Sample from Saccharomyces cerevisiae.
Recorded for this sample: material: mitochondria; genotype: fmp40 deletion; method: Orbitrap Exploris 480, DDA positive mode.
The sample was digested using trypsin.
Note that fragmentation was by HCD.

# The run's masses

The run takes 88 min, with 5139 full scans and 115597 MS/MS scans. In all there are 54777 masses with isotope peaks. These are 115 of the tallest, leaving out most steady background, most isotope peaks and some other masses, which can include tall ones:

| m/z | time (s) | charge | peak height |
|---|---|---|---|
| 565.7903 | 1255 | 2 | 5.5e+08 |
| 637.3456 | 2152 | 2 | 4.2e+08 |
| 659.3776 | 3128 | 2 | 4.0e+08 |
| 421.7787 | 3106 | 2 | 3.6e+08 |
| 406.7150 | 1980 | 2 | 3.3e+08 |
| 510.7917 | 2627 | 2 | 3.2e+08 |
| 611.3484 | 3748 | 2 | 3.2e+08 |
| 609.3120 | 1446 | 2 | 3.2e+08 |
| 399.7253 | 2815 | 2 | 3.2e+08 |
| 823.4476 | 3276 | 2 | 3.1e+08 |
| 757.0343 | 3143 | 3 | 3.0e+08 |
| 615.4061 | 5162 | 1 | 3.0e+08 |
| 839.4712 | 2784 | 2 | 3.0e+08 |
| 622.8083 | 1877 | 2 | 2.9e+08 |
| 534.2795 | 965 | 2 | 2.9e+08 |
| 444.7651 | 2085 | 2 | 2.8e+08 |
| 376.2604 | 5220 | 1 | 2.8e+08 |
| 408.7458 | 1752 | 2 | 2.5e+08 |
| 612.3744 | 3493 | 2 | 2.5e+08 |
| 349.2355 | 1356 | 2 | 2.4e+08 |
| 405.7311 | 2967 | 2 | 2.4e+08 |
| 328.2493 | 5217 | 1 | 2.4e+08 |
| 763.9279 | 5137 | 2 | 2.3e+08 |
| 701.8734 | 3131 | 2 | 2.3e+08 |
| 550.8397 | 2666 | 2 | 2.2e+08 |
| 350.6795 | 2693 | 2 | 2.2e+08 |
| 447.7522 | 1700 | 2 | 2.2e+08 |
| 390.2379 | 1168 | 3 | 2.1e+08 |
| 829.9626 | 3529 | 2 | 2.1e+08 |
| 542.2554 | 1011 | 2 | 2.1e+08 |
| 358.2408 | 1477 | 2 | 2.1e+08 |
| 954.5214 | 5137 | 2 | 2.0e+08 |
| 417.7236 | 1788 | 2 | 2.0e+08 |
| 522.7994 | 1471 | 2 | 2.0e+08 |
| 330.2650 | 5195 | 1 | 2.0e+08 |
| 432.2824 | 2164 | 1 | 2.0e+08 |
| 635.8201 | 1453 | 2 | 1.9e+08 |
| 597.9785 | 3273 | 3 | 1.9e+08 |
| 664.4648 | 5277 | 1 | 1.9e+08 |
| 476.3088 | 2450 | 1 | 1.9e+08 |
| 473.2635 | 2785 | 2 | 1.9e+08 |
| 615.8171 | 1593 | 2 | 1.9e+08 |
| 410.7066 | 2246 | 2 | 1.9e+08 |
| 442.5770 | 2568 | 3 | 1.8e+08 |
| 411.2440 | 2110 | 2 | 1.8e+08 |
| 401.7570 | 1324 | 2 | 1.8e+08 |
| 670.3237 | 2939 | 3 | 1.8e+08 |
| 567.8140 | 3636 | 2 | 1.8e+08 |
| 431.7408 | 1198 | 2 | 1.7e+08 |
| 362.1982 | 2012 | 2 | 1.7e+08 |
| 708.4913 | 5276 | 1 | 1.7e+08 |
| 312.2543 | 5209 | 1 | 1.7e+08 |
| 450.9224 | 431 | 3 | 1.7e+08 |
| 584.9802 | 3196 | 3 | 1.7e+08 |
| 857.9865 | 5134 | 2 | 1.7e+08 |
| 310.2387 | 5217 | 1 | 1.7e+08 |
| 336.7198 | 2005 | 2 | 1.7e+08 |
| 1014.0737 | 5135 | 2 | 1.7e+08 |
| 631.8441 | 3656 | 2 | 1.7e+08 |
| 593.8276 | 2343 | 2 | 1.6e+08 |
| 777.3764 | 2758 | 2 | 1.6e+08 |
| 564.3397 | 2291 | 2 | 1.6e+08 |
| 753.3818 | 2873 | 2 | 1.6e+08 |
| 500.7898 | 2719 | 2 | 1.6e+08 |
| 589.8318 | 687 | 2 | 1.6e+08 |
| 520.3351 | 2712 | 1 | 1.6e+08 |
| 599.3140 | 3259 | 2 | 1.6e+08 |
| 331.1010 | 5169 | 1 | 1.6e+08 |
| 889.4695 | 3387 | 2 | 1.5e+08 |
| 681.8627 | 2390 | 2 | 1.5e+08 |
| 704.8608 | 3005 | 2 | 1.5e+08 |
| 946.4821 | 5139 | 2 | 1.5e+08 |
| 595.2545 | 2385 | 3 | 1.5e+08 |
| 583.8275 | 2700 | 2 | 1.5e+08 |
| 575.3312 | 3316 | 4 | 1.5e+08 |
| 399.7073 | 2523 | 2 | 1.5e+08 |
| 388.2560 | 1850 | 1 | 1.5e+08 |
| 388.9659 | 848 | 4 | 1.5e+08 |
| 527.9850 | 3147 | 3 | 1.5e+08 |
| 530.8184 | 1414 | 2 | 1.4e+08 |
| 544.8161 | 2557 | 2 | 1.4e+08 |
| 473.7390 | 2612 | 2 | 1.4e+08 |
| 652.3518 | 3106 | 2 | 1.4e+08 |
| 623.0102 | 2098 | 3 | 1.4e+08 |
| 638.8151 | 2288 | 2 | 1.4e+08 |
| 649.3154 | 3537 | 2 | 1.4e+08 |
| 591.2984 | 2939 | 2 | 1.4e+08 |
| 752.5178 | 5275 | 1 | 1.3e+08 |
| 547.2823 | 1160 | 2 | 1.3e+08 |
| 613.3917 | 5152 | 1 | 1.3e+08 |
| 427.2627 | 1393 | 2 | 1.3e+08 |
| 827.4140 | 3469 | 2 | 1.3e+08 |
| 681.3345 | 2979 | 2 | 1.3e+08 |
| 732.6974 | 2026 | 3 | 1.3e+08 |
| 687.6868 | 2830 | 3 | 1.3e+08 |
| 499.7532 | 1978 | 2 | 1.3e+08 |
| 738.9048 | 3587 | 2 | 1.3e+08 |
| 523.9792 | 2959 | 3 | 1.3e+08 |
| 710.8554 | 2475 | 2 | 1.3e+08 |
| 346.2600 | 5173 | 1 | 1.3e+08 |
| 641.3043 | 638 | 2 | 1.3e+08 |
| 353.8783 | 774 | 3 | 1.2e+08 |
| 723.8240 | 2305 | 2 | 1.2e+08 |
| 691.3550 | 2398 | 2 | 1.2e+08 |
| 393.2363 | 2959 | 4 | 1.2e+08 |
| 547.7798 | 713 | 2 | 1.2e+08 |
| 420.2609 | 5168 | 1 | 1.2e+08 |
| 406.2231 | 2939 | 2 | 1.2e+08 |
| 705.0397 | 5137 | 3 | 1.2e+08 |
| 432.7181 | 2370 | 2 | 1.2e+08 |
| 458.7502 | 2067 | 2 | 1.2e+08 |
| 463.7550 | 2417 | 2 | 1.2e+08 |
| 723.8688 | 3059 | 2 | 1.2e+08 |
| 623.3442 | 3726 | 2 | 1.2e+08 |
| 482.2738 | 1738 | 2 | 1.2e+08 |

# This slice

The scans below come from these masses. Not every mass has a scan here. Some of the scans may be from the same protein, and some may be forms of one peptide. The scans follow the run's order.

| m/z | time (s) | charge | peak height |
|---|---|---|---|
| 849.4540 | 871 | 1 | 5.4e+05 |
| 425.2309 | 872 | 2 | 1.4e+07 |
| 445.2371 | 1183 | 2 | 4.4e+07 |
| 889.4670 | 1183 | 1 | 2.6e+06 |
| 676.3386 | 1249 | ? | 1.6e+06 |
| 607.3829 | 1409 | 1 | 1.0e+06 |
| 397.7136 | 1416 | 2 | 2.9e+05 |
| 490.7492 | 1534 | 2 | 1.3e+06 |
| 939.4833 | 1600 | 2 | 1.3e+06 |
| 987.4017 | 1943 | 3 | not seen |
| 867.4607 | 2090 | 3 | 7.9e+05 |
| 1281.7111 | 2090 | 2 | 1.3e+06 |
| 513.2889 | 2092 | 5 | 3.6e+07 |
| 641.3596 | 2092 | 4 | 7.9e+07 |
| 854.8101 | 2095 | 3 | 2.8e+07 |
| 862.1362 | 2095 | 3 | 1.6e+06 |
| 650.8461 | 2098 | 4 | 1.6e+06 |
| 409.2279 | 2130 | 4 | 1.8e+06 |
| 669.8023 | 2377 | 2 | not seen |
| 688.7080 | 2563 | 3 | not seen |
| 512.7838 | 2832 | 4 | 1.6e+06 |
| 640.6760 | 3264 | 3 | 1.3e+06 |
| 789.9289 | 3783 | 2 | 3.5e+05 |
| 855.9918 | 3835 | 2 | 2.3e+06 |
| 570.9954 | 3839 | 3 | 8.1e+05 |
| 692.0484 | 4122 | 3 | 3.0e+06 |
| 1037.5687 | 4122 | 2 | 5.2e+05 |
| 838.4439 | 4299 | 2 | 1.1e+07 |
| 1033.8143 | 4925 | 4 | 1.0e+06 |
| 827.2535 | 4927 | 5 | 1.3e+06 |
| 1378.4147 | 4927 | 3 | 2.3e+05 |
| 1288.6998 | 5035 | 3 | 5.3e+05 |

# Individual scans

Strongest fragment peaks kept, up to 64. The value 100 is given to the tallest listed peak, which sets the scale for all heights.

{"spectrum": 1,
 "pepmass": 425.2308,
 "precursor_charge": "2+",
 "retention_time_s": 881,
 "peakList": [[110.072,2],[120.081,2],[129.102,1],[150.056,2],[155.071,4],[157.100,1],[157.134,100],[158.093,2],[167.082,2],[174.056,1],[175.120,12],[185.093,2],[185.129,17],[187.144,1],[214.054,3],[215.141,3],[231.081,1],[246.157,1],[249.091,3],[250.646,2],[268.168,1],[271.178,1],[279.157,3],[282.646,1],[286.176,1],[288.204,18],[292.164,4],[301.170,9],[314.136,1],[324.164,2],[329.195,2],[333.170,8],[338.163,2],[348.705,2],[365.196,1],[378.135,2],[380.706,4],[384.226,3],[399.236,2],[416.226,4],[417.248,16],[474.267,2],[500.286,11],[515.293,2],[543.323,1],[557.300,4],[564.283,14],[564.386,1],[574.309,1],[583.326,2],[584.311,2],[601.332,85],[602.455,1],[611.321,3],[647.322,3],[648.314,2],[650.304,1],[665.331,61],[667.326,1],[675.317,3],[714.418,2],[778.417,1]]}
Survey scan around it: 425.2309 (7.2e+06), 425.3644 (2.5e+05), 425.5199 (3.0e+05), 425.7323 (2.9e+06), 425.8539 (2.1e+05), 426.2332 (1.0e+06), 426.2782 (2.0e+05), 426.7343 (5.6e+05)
Candidates:
* AITM[+15.9949]EIR [98%]
Assigned peaks:
ion	m/z
y1	175.12
y2	288.20
y3	417.25
y4	564.28
y4^2	282.65
y5	665.33
y5^2	333.17
y6	778.42
b2	185.13
b3	286.18
y1-NH3	158.09
y2-NH3	271.18
y3-H2O	399.24
y4-CH4SO	500.29
y4-CH4SO^2	250.65
y5-CH4SO	601.33
y5-H2O	647.32
y5-CH4SO^2	301.17
y5-H2O^2	324.16
y6-CH4SO	714.42
y6-H2O^2	380.71
b3-H2O	268.17
a2	157.13
precursor-H2O^2	416.23
IT-CO internal	187.14
IT internal	215.14
TM[+15.9949]-H2O internal	231.08
TM[+15.9949] internal	249.09
TM[+15.9949]E internal	378.14

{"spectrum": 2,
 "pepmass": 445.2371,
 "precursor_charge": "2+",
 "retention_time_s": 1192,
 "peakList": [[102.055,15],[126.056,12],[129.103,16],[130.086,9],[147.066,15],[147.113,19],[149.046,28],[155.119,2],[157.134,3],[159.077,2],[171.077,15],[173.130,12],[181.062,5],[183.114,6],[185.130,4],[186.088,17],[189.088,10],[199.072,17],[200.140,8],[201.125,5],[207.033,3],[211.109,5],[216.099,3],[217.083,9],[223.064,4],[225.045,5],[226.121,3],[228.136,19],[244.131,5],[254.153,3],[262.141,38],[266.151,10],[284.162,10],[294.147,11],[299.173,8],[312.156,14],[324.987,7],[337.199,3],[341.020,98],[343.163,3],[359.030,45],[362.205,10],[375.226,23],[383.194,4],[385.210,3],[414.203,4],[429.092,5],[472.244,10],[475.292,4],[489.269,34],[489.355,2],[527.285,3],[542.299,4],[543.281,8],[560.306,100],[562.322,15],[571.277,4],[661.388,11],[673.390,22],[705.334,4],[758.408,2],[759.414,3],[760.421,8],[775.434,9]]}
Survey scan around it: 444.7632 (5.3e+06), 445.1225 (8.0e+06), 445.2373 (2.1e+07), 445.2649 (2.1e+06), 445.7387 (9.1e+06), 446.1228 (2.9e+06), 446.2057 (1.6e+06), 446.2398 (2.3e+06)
Candidates:
* ESIANLDK [99%]
Assigned peaks:
ion	m/z
y1	147.11
y2	262.14
y3	375.23
y4	489.27
y5	560.31
y6	673.39
y6^2	337.20
y7	760.42
b2	217.08
y1-H2O	129.10
y1-NH3	130.09
y2-H2O	244.13
y4-NH3	472.24
y5-H2O	542.30
y5-NH3	543.28
b2-H2O	199.07
b3-H2O	312.16
b4-H2O	383.19
a1	102.06
a2	189.09
IA-CO internal	157.13
SI-CO internal	173.13
SI-H2O internal	183.11
IA internal	185.13
AN internal	186.09
SI internal	201.13
IAN internal	299.17
NLD internal	343.16
ANLD internal	414.20
Looks chimeric with: INVSISQK/2 at m/z 444.76, with b2 228.14, y3 362.21, y4 475.29, y5 562.32, y6 661.39, y7 775.43

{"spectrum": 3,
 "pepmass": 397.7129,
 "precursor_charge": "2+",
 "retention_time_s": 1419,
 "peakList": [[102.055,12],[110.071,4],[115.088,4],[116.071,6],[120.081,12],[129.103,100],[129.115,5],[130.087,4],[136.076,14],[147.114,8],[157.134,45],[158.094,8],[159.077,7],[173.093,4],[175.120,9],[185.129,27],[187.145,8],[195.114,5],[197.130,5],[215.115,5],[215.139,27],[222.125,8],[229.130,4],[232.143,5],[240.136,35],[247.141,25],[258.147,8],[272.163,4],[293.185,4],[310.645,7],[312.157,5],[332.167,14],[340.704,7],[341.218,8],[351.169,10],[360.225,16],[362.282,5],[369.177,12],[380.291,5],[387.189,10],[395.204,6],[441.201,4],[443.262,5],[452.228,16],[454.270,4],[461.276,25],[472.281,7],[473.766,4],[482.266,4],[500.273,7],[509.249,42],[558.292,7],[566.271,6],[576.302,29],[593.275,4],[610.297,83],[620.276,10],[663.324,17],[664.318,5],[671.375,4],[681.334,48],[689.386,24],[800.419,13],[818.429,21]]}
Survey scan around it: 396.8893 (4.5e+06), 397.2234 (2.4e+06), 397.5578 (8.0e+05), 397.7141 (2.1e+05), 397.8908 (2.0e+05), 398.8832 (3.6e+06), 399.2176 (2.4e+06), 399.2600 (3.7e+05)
Candidates:
* IATGGYGR [99%]
Assigned peaks:
ion	m/z
y1	175.12
y2	232.14
y3	395.20
y4	452.23
y5	509.25
y6	610.30
y7	681.33
b2	185.13
y1-NH3	158.09
y2-NH3	215.12
y6-NH3	593.28
y7-H2O	663.32
y7-H2O^2	332.17
a2	157.13
Imm-R	129.12
Imm-Y	136.08

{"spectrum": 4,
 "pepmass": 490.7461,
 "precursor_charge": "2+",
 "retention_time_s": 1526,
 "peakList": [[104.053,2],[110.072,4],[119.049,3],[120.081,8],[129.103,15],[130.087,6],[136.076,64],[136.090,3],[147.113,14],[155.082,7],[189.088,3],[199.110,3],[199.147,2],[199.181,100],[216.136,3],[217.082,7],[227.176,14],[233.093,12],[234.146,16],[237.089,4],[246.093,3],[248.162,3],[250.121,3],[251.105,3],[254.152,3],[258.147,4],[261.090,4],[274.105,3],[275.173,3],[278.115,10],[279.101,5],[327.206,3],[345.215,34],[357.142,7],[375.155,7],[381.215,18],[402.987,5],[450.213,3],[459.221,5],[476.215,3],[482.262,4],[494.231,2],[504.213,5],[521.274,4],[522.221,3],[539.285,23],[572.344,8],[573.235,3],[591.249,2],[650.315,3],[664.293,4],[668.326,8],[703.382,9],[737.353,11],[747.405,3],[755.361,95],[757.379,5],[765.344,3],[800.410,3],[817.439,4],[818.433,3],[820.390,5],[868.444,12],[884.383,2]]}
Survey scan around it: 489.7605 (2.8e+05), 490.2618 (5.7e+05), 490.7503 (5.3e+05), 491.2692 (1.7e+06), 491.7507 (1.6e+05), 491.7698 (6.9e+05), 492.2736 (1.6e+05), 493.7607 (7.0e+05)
Candidates:
* YNMGGIPTK [90%]
Assigned peaks:
ion	m/z
y1	147.11
y2	248.16
y3	345.22
y6	572.34
y7	703.38
b2	278.12
y1-H2O	129.10
y1-NH3	130.09
y3-H2O	327.21
y8-NH3	800.41
b2-NH3	261.09
a2	250.12
MGG internal	246.09
Imm-M	104.05
Imm-Y	136.08

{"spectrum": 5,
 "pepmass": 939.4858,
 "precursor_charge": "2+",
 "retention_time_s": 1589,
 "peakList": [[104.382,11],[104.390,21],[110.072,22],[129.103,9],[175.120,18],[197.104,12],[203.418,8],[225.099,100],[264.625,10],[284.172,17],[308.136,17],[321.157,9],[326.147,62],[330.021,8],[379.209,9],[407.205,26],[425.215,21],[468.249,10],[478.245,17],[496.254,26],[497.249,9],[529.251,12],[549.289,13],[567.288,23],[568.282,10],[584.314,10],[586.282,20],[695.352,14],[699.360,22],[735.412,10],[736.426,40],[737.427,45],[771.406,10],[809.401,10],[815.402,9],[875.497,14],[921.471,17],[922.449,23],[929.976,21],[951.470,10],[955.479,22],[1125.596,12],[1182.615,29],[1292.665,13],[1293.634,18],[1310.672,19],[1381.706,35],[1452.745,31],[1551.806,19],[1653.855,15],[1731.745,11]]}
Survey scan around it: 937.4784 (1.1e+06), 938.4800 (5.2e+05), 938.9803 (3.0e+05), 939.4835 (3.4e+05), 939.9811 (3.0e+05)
Candidates:
* SHTVAAQGGINAALGNMHK selected as M+1 [99%]
Assigned peaks:
ion	m/z
y2	284.17
y4	529.25
y5	586.28
y6	699.36
y9	955.48
y9^2	478.25
y11	1125.60
y12	1182.62
y13	1310.67
y14	1381.71
y15	1452.75
y16	1551.81
b2	225.10
b3	326.15
b4	425.22
b5	496.25
b6	567.29
b7	695.35
b9	809.40
y1-H2O	129.10
y13-NH3	1293.63
b3-H2O	308.14
b4-H2O	407.21
a2	197.10
precursor-H2O^2	929.98
Imm-H	110.07

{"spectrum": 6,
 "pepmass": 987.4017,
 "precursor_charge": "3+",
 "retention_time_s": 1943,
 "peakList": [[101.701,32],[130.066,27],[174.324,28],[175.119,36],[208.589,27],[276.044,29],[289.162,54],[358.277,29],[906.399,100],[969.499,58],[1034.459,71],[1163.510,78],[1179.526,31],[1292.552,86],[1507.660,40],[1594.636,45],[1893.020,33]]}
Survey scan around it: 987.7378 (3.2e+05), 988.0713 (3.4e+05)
Candidates: unknown

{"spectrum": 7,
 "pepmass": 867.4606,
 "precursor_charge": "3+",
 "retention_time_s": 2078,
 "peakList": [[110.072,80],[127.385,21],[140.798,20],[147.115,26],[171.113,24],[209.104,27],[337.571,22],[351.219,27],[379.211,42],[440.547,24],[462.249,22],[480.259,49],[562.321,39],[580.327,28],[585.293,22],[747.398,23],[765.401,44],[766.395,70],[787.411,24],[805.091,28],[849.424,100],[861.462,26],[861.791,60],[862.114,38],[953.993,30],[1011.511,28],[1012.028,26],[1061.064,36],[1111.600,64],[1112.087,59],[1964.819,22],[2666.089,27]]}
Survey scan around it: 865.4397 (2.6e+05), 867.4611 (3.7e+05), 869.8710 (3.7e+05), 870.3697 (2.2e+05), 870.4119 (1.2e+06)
Candidates:
* AVAHTVADTLQPGLPHKPLPSDLGK + a calcium ion in place of two protons (+37.947 Da) (site open) [40%]
Assigned peaks:
ion	m/z
y1	147.12
y14^2	747.40
y19^2	1011.51
y20^2	1061.06
y21^2	1111.60
b2	171.11
b4	379.21
b5	480.26
b8	765.40
b5-H2O	462.25
precursor-H2O^3	861.46
precursor-NH3^3	861.79
AH internal	209.10
Imm-H	110.07

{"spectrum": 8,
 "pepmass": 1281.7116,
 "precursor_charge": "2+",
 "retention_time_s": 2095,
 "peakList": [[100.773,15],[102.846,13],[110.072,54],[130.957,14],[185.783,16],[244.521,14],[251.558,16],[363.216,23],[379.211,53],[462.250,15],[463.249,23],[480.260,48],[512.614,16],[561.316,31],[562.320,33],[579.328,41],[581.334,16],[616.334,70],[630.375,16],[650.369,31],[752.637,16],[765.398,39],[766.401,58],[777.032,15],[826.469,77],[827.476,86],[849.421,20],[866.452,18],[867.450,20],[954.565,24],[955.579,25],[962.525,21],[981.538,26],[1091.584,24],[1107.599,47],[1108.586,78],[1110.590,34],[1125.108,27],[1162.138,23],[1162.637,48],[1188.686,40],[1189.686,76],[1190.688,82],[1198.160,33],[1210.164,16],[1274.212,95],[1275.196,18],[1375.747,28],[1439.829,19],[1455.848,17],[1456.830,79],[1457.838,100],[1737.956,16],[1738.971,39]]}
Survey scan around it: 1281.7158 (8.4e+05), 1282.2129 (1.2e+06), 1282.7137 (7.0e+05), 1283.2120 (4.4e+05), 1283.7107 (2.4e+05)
Candidates:
* AVAHTVADTLQPGLPHKPLPSDLGK [90%]
Assigned peaks:
ion	m/z
y6	616.33
y8	826.47
y9	954.57
y11	1188.69
y14	1455.85
b4	379.21
b5	480.26
b6	579.33
b7	650.37
b8	765.40
b9	866.45
b11	1107.60
b5-H2O	462.25
b6-H2O	561.32
PHK internal	363.22
PGLPHK internal	630.38
Imm-H	110.07
b9 isotope	867.45

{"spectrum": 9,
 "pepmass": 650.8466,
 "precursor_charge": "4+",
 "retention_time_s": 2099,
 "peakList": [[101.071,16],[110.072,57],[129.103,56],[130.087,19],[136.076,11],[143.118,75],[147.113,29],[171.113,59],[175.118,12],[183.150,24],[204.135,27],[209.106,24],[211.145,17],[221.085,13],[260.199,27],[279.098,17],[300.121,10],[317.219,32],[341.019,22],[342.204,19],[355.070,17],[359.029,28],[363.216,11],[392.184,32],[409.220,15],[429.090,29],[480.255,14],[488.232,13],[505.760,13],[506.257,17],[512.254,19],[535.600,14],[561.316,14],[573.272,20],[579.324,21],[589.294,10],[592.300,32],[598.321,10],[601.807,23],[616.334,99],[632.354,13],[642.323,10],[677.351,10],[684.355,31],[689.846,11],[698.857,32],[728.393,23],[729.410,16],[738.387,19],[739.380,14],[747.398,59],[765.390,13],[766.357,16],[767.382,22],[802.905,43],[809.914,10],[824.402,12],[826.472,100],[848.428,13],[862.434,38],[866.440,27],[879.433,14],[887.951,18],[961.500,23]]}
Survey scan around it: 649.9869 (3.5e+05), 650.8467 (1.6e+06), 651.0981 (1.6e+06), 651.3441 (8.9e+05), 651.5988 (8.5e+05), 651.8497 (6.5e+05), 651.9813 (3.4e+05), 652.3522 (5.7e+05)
Candidates: unidentified

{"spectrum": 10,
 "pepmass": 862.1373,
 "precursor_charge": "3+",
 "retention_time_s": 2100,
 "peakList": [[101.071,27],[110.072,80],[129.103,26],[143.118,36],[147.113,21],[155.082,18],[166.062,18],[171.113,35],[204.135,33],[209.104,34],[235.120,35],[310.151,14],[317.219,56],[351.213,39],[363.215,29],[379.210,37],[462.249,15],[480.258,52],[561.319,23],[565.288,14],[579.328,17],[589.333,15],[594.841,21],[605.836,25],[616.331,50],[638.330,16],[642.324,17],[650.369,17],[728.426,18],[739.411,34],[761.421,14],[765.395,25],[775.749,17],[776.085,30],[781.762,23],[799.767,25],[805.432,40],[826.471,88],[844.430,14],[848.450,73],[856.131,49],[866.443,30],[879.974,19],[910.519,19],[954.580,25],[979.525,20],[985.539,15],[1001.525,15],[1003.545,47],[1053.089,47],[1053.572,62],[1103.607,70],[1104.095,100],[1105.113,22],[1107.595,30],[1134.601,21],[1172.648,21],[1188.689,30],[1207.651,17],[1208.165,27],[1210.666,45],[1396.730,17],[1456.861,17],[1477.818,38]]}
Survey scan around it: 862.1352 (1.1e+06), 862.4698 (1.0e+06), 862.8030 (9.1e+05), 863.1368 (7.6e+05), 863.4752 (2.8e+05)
Candidates: no peptide assigned

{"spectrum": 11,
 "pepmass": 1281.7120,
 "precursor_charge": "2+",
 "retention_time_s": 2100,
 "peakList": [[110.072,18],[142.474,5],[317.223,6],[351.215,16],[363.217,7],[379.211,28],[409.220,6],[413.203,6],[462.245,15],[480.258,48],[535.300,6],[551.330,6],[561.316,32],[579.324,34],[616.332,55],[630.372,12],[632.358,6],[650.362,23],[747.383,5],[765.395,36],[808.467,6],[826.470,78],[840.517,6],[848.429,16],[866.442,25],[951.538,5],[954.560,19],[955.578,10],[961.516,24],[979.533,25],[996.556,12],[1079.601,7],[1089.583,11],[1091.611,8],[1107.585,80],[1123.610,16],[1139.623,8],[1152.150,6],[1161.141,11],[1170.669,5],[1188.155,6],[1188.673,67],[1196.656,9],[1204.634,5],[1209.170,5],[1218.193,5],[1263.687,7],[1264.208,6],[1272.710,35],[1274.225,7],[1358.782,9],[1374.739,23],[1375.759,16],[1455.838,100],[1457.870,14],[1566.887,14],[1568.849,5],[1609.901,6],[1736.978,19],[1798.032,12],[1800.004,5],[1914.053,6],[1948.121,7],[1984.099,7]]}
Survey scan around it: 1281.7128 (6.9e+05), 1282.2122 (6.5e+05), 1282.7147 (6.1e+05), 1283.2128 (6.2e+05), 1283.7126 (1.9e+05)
Same precursor as scan 8 and at about the same time. The peaks in common include that scan's b8, b9, b11, y6, y8, y9, y11 and y14.
Candidates:
* AVAHTVADTLQPGLPHKPLPSDLGK [99%]
Assigned peaks:
ion	m/z
y3	317.22
y6	616.33
y8	826.47
y9	954.56
y10	1091.61
y11	1188.67
y13	1358.78
y14	1455.84
y17	1798.03
y19	1984.10
y22^2	1161.14
y23^2	1196.66
b4	379.21
b5	480.26
b6	579.32
b7	650.36
b8	765.40
b9	866.44
b10	979.53
b11	1107.59
b12	1204.63
b14	1374.74
b22^2	1123.61
y8-H2O	808.47
y11-H2O	1170.67
y15-NH3	1566.89
y22-H2O^2	1152.15
y23-NH3^2	1188.16
b5-H2O	462.25
b6-H2O	561.32
b7-H2O	632.36
b8-H2O	747.38
b9-H2O	848.43
b10-H2O	961.52
b11-H2O	1089.58
a4	351.22
a6	551.33
precursor-H2O^2	1272.71
PHK internal	363.22
VAHT internal	409.22
LPSD internal	413.20
PGLPHK internal	630.37
Imm-H	110.07

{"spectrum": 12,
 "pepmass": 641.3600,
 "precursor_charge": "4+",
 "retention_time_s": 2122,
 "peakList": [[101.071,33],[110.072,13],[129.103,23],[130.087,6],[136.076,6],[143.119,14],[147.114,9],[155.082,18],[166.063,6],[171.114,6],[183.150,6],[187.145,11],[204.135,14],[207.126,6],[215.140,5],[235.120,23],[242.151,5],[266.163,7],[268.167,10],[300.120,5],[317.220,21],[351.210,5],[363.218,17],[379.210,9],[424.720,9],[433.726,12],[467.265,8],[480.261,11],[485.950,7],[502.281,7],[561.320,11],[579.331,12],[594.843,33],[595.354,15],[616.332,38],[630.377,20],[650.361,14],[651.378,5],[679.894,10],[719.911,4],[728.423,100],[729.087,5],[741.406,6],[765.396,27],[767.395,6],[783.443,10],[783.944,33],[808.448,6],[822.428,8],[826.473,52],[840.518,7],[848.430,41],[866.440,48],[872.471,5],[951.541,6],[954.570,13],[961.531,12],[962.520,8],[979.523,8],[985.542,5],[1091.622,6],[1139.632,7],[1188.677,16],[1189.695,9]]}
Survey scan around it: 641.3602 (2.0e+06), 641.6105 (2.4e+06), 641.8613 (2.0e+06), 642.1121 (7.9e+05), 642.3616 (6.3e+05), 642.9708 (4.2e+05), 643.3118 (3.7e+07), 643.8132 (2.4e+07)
Same neutral mass as scan 11, in a different charge state and at about the same time. Shared peaks include that scan's b9, b10, y3, y6, y8, y9, y10 and y11.
Candidates:
* AVAHTVADTLQPGLPHKPLPSDLGK [99%]
Assigned peaks:
ion	m/z
y1	147.11
y2	204.14
y3	317.22
y6	616.33
y8	826.47
y9	954.57
y10	1091.62
y11	1188.68
y11^2	594.84
y12^2	651.38
y13^2	679.89
y14^2	728.42
y14^3	485.95
b2	171.11
b3	242.15
b4	379.21
b5	480.26
b6	579.33
b7	650.36
b8	765.40
b9	866.44
b9^2	433.73
b10	979.52
y1-H2O	129.10
y1-NH3	130.09
y8-H2O	808.45
y14-NH3^2	719.91
y15-H2O^2	783.44
y15-NH3^2	783.94
b6-H2O	561.32
b9-H2O	848.43
b9-H2O^2	424.72
a2	143.12
PG internal	155.08
TL-CO internal	187.15
PH-CO internal	207.13
TL internal	215.14
PH internal	235.12
HK internal	266.16
PGL internal	268.17
PSD internal	300.12
PHK internal	363.22
PGLPH internal	502.28
PGLPHK internal	630.38
Imm-Q	101.07
Imm-H	110.07

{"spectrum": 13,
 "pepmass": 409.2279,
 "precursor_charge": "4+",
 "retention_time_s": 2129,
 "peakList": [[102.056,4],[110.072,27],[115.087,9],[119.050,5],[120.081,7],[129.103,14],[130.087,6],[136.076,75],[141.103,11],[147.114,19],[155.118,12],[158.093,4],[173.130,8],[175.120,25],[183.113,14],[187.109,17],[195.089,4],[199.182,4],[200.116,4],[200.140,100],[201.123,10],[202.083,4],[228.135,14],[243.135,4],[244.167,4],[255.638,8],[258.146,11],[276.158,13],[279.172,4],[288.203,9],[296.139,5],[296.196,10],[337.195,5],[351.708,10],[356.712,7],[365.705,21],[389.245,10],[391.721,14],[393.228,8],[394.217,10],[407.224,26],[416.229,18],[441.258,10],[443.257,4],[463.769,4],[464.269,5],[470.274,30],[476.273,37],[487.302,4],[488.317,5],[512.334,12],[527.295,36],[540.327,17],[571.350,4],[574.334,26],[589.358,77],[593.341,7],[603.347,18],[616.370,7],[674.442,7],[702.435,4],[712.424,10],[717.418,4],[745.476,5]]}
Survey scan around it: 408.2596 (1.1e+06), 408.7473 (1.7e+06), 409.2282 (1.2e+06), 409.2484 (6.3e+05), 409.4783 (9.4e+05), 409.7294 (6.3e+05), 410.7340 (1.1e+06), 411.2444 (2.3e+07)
Candidates:
* TGHALLHTLYGQ[-17.0265]ALR [65%]
Assigned peaks:
ion	m/z
y1	175.12
y2	288.20
y4	470.27
y5	527.30
b3	296.14
b6	593.34
b7^2	365.71
b8^2	416.23
y1-NH3	158.09
y5-NH3^2	255.64
b8-H2O^2	407.22
b9-H2O^2	463.77
Imm-H	110.07
Imm-Y	136.08

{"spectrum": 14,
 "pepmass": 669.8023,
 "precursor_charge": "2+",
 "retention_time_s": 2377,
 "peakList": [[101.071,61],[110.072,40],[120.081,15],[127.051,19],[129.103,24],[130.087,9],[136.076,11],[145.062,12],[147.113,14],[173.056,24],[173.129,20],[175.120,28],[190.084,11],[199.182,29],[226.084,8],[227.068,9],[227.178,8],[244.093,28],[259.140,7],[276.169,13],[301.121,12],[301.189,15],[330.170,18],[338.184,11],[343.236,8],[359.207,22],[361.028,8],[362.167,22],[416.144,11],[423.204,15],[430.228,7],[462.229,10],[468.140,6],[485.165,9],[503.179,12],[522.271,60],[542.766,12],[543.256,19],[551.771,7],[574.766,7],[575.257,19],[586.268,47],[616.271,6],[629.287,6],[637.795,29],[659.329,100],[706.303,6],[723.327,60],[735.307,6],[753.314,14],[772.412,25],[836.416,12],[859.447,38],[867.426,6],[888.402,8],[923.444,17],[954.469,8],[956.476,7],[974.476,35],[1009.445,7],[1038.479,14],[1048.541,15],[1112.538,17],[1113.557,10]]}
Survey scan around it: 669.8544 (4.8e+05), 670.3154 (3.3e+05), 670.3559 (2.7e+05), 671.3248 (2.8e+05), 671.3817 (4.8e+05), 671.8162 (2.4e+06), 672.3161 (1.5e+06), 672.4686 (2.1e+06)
Candidates:
* GDQDSIHYM[+15.9949]TR [90%]
Assigned peaks:
ion	m/z
y1	175.12
y2	276.17
y3	423.20
y4	586.27
y5	723.33
y5^2	362.17
y6	836.42
y7	923.44
y7^2	462.23
y8	1038.48
b2	173.06
b4	416.14
b5	503.18
b7	753.31
y2-NH3	259.14
y3-CH4SO	359.21
y4-CH4SO	522.27
y5-CH4SO	659.33
y5-NH3	706.30
y5-CH4SO^2	330.17
y6-CH4SO	772.41
y7-CH4SO	859.45
y7-CH4SO^2	430.23
y8-CH4SO	974.48
y9-H2O^2	574.77
y9-NH3^2	575.26
b5-H2O	485.17
b7-H2O	735.31
a2	145.06
precursor-CH4SO^2	637.80
SIH internal	338.18
Imm-Q	101.07
Imm-H	110.07
Imm-Y	136.08

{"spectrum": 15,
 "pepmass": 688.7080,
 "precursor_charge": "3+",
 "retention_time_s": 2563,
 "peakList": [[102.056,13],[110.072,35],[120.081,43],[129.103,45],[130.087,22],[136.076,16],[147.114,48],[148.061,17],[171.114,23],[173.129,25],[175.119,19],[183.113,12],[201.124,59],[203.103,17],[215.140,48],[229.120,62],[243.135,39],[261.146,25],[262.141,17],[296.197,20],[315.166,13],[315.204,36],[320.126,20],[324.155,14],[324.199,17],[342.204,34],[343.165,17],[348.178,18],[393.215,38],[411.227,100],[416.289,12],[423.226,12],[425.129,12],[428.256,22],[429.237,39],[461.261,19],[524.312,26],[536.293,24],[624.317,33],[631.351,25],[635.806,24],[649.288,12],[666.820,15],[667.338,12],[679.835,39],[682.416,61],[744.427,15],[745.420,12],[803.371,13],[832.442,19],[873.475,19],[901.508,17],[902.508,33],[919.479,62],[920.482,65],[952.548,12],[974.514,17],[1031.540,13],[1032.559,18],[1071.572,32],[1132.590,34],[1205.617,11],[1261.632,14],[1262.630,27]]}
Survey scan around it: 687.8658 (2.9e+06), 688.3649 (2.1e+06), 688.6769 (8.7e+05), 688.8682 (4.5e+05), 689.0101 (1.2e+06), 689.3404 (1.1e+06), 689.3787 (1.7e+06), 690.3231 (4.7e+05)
Candidates:
* KDHM[+15.9949]YLQLSHLPPEVLK [60%]
* EIVSLSNQVTRAYSANRR [10%]
Assigned peaks (top candidate):
ion	m/z
y1	147.11
y6	682.42
y1-H2O	129.10
y1-NH3	130.09
Imm-E	102.06
Imm-H	110.07
Imm-Y	136.08

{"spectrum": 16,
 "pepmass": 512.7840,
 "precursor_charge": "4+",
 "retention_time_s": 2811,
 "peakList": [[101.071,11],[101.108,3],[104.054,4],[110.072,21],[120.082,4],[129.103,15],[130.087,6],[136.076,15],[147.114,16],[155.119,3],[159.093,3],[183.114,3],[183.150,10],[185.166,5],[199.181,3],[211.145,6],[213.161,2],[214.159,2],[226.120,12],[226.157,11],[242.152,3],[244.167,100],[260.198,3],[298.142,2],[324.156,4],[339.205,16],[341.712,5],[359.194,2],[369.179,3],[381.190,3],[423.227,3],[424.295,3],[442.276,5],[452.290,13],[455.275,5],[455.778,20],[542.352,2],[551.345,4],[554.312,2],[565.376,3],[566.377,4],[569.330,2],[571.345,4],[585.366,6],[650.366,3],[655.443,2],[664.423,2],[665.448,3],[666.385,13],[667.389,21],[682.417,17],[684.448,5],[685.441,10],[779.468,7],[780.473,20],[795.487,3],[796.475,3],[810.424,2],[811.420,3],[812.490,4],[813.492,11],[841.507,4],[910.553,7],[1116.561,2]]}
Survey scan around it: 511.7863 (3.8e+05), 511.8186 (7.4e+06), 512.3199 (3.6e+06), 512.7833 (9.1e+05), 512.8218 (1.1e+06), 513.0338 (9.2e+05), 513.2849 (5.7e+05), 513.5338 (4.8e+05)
Candidates:
* KDHMYLQLSHLPPEVLK [90%]
Assigned peaks:
ion	m/z
y1	147.11
y2	260.20
y5	585.37
y6	682.42
y6^2	341.71
b3	381.19
b9	1116.56
y1-H2O	129.10
y1-NH3	130.09
b2-H2O	226.12
a1	101.11
PPE internal	324.16
PPEV internal	423.23
Imm-Q	101.07
Imm-M	104.05
Imm-H	110.07
Imm-Y	136.08
Looks chimeric with: LPQILVDPK/2 at m/z 511.82, with b2 211.15, y2 244.17, b3 339.21, y3 359.19, b4 452.29, b5 565.38, y5 571.35, b7 779.47, y7 812.49

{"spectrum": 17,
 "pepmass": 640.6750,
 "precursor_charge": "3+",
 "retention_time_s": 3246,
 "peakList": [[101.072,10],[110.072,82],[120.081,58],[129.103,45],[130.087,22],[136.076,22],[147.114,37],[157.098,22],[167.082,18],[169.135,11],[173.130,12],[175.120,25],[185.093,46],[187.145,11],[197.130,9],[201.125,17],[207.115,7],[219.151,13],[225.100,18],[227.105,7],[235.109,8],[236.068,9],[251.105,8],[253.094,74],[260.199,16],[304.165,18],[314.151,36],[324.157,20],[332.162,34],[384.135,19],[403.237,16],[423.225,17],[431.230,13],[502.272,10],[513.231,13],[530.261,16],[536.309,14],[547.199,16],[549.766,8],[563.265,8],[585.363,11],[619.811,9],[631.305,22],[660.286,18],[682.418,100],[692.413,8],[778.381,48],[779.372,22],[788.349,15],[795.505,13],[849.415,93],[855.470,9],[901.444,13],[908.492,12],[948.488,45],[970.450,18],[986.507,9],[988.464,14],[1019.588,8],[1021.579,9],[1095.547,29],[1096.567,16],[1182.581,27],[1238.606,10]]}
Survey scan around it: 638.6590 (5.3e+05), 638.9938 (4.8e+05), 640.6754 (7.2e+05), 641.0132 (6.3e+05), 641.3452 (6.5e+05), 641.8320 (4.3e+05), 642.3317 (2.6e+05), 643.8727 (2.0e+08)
Against scan 16, this peptide measures about 128.10 Da lighter. Shared peaks include scan 16's y1, y2, y5 and y6. Moved by the same mass: scan 16's b9 to 988.46 (b8 here).
Candidates:
* DHMYLQLSHLPPEVLK [99%]
Assigned peaks:
ion	m/z
y1	147.11
y2	260.20
y5	585.36
y6	682.42
y7	795.51
y9	1019.59
b2	253.09
b3	384.14
b4	547.20
b5	660.29
b6	788.35
b8	988.46
b9^2	563.27
b10	1238.61
b10^2	619.81
y1-H2O	129.10
y1-NH3	130.09
b8-H2O	970.45
a2	225.10
PPE internal	324.16
PPEV internal	423.23
PPEVL internal	536.31
Imm-Q	101.07
Imm-H	110.07
Imm-Y	136.08

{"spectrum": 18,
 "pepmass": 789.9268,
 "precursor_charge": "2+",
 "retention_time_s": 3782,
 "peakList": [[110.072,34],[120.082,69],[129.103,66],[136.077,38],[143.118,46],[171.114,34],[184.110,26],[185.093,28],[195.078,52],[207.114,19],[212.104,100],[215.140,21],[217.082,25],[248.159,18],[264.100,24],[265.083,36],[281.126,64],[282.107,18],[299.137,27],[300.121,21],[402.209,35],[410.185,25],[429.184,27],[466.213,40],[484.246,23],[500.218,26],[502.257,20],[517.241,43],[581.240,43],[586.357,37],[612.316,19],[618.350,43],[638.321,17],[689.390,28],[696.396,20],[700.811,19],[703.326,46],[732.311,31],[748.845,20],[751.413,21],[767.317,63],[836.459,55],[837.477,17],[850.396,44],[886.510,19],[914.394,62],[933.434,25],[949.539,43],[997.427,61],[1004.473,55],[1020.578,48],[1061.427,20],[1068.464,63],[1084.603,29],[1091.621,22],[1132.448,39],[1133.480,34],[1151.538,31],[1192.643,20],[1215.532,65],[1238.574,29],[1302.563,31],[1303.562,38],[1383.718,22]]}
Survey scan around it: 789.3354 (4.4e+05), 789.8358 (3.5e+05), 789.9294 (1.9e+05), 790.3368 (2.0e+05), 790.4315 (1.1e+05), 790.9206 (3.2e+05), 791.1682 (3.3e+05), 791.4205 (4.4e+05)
Candidates:
* GISETAAIFAGVDVTK [99%]
Assigned peaks:
ion	m/z
y2	248.16
y6	618.35
y7	689.39
y8	836.46
y9	949.54
y10	1020.58
y11	1091.62
y12	1192.64
b2	171.11
y1-H2O	129.10
a2	143.12
Imm-F	120.08

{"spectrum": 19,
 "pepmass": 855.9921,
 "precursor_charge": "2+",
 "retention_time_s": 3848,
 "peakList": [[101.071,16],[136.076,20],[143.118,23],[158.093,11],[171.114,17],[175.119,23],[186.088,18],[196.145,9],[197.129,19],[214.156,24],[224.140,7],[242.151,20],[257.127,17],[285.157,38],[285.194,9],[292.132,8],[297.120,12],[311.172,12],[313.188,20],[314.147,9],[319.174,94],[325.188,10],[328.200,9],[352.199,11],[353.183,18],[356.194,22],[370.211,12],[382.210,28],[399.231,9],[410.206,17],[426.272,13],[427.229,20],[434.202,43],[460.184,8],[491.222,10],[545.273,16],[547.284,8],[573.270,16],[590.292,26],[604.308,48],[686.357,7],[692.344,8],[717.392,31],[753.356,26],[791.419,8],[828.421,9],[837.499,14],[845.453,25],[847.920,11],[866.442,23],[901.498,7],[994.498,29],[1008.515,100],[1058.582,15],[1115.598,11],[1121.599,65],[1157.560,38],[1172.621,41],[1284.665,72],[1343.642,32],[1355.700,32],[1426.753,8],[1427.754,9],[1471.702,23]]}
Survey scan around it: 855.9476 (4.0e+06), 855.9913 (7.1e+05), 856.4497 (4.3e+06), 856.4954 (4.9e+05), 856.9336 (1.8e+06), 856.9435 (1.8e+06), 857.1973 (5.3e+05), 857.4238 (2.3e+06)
Candidates:
* LQQLLGELNYVRHK [90%]
Assigned peaks:
ion	m/z
y8	1058.58
y9	1115.60
b2	242.15
b3	370.21
b10	1172.62
b2-H2O	224.14
b3-H2O	352.20
b3-NH3	353.18
a2	214.16
Imm-Q	101.07
Imm-Y	136.08
Looks chimeric with: QIQWYQLYVNSDR/2 at m/z 856.93, with y1 175.12, y4 491.22, y5 590.29, y6 753.36, y7 866.44, y8 994.50, y9 1157.56, y10 1343.64, y11 1471.70

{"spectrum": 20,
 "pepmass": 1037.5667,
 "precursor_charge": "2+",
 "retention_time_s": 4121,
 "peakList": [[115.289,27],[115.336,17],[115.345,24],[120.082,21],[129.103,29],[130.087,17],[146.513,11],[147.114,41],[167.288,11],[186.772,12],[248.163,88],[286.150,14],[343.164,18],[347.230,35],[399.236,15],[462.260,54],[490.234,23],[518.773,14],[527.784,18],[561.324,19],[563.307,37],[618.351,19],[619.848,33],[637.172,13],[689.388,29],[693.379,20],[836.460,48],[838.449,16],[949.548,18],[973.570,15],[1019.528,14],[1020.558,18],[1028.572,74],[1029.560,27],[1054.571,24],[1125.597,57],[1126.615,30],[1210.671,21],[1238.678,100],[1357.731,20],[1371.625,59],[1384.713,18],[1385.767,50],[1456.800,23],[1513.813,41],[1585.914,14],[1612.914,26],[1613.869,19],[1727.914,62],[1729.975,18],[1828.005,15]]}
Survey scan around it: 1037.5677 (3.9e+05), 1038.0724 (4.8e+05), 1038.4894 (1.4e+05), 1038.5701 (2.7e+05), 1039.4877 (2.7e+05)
Compared with scan 18, the neutral mass is about 495.28 Da heavier. The peaks in common include that scan's y2, y6, y7, y8, y9 and y10.
Candidates:
* ERLPGISETAAIFAGVDVTK [99%]
Assigned peaks:
ion	m/z
y1	147.11
y2	248.16
y3	347.23
y4	462.26
y5	561.32
y6	618.35
y7	689.39
y8	836.46
y9	949.55
y10	1020.56
y17^2	838.45
b2	286.15
b3	399.24
b10	1054.57
b10^2	527.78
b11	1125.60
b11^2	563.31
b12	1238.68
b12^2	619.85
b13	1385.77
b13^2	693.38
b14	1456.80
b15	1513.81
b16	1612.91
b17	1727.91
y1-H2O	129.10
y1-NH3	130.09
b10-H2O^2	518.77
precursor-H2O^2	1028.57
AGVD internal	343.16
Imm-F	120.08

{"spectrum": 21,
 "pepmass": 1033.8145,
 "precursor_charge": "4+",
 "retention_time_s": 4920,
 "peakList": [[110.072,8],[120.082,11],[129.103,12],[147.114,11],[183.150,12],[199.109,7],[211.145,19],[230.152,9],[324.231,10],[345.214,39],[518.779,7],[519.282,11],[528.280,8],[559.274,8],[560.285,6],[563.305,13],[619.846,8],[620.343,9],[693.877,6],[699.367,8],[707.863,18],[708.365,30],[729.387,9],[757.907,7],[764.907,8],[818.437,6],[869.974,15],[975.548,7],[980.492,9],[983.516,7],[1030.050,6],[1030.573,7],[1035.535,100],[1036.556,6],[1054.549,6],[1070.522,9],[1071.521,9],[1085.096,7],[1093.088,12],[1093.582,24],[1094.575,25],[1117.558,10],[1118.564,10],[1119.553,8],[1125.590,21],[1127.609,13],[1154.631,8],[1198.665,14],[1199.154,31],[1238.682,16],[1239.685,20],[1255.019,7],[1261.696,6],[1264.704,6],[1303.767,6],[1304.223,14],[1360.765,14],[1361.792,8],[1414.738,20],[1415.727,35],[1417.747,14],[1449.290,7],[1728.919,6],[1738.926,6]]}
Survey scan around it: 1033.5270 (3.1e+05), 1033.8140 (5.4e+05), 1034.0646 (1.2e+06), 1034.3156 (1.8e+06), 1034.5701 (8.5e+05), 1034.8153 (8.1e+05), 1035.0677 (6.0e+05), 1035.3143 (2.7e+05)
Compared with scan 20, the neutral mass is about 2058.11 Da heavier. Recurring here: scan 20's b10, b11, b11^2, b12, b12^2 and y1.
Candidates:
* ERLPGISETAAIFAGVDVTKEPIPIIPTVHYNMGGIPTK [90%]
Assigned peaks:
ion	m/z
y1	147.11
y3	345.21
y9	980.49
y10	1117.56
y10^2	559.27
y13	1414.74
y13^2	707.86
b9	983.52
b10	1054.55
b11	1125.59
b11^2	563.31
b12	1238.68
b12^2	619.85
b21^2	1093.09
y1-H2O	129.10
y2-H2O	230.15
y19-H2O^2	1030.05
y19-NH3^2	1030.57
y20-NH3^2	1094.58
b10-H2O	1036.56
b10-H2O^2	518.78
IPI internal	324.23
Imm-H	110.07
Imm-F	120.08
b12^2 isotope	620.34
y13^2 isotope	708.37
b21^2 isotope	1093.58
y10 isotope	1118.56
b12 isotope	1239.69

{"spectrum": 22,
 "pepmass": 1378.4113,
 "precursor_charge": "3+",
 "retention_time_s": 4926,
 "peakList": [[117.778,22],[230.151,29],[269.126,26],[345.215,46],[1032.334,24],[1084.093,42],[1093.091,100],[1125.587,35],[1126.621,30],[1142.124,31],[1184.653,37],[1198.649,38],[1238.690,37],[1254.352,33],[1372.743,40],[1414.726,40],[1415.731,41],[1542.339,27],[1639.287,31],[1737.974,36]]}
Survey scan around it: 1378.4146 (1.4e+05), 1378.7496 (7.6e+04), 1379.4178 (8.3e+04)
Candidates:
* ERLPGISETAAIFAGVDVTKEPIPIIPTVHYNMGGIPTK selected as M+1 [40%]
* ERLPGISETAAIFAGVDVTKEPIPIIPTVHYN[+0.9840]MGGIPTK [15%]
Assigned peaks (top candidate):
ion	m/z
y3	345.22
y13	1414.73
y16	1737.97
b11	1125.59
b12	1238.69
b21^2	1093.09
y2-H2O	230.15
b2-NH3	269.13
b21-H2O^2	1084.09
y13 isotope	1415.73

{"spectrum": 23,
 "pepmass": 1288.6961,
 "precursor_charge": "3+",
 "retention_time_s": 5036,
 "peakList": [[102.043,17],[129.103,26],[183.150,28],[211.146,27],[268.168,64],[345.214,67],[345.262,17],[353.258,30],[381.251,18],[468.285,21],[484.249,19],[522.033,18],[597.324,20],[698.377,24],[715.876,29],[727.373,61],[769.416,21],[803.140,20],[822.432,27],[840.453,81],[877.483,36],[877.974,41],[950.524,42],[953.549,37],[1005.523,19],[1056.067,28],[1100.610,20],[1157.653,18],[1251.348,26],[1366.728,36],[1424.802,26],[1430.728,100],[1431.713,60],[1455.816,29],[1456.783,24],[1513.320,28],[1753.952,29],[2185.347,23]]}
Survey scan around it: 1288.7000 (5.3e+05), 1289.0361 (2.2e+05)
Candidates:
* LPGISETAAIFAGVDVTKEPIPIIPTVHYNM[+15.9949]GGIPTK selected as M+1 [85%]
Assigned peaks:
ion	m/z
y3	345.21
y13	1430.73
y13^2	715.88
y16	1753.95
y16^2	877.48
y27^2	1455.82
b2	211.15
b3	268.17
b4	381.25
b5	468.29
b6	597.32
b7	698.38
b8	769.42
b9	840.45
b10	953.55
b11	1100.61
b19^2	950.52
y1-H2O	129.10
y13-CH4SO	1366.73
b9-H2O	822.43
a2	183.15
a4	353.26

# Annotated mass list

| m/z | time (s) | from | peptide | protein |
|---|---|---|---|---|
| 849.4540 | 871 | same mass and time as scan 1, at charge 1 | AITM[+15.9949]EIR | SDH1 (or a close relative) |
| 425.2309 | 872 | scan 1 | AITM[+15.9949]EIR | SDH1 (or a close relative) |
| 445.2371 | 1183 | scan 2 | ESIANLDK | SDH1 (or a close relative) |
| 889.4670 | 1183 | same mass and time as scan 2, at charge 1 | ESIANLDK | SDH1 (or a close relative) |
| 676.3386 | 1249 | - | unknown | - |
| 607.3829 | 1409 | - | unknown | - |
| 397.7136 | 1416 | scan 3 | IATGGYGR | SDH1 (or a close relative) |
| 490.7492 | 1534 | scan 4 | YNMGGIPTK | SDH1 (or a close relative) |
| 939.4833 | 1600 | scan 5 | SHTVAAQGGINAALGNMHK selected as M+1 | SDH1 |
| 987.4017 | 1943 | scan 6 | unknown | - |
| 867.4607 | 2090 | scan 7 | AVAHTVADTLQPGLPHKPLPSDLGK, carrying a calcium ion in place of two protons (+37.947 Da) at an undetermined site (only a guess) | SDH1, if the peptide is right |
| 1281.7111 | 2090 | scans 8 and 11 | AVAHTVADTLQPGLPHKPLPSDLGK | SDH1 |
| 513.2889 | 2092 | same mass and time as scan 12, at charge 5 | AVAHTVADTLQPGLPHKPLPSDLGK | SDH1 |
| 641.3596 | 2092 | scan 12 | AVAHTVADTLQPGLPHKPLPSDLGK | SDH1 |
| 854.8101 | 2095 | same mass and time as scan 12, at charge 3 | AVAHTVADTLQPGLPHKPLPSDLGK | SDH1 |
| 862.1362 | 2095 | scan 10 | unknown | - |
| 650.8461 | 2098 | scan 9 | unknown | - |
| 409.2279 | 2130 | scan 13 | TGHALLHTLYGQ[-17.0265]ALR (uncertain) | SDH1, if the peptide is right |
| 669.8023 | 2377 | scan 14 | GDQDSIHYM[+15.9949]TR | SDH1 |
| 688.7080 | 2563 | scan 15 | KDHM[+15.9949]YLQLSHLPPEVLK (uncertain) | SDH1, if the peptide is right |
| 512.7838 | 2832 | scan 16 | KDHMYLQLSHLPPEVLK | SDH1 |
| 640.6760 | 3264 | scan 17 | DHMYLQLSHLPPEVLK | SDH1 |
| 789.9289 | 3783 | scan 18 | GISETAAIFAGVDVTK | SDH1 |
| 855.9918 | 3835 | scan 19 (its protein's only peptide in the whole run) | LQQLLGELNYVRHK | TY4B-J (or a close relative) (rests on one peptide) |
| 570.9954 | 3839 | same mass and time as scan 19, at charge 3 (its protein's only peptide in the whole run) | LQQLLGELNYVRHK | TY4B-J (or a close relative) (rests on one peptide) |
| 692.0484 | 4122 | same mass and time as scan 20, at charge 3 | ERLPGISETAAIFAGVDVTK | SDH1 |
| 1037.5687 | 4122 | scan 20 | ERLPGISETAAIFAGVDVTK | SDH1 |
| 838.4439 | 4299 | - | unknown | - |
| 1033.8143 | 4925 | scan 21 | ERLPGISETAAIFAGVDVTKEPIPIIPTVHYNMGGIPTK | SDH1 |
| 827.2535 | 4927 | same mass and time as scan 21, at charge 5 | ERLPGISETAAIFAGVDVTKEPIPIIPTVHYNMGGIPTK | SDH1 |
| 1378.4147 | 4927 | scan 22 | ERLPGISETAAIFAGVDVTKEPIPIIPTVHYNMGGIPTK selected as M+1 (only a guess) | SDH1, if the peptide is right |
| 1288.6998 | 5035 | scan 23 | LPGISETAAIFAGVDVTKEPIPIIPTVHYNM[+15.9949]GGIPTK selected as M+1 | SDH1 |

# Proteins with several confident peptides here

- Scans 1, 2, 3, 4, 5, 8, 11, 12, 14, 16, 17, 18, 20, 21 and 23: 13 peptides of Succinate dehydrogenase [ubiquinone] flavoprotein subunit, mitochondrial (SDH1, Q00711). These scans cover residues 89-107, 125-135, 245-252, 337-343, 352-407 and 459-491 of its 640 residues. 4 of the peptides could also come from a close relative. Scans 7, 13, 15 and 22 may belong here too.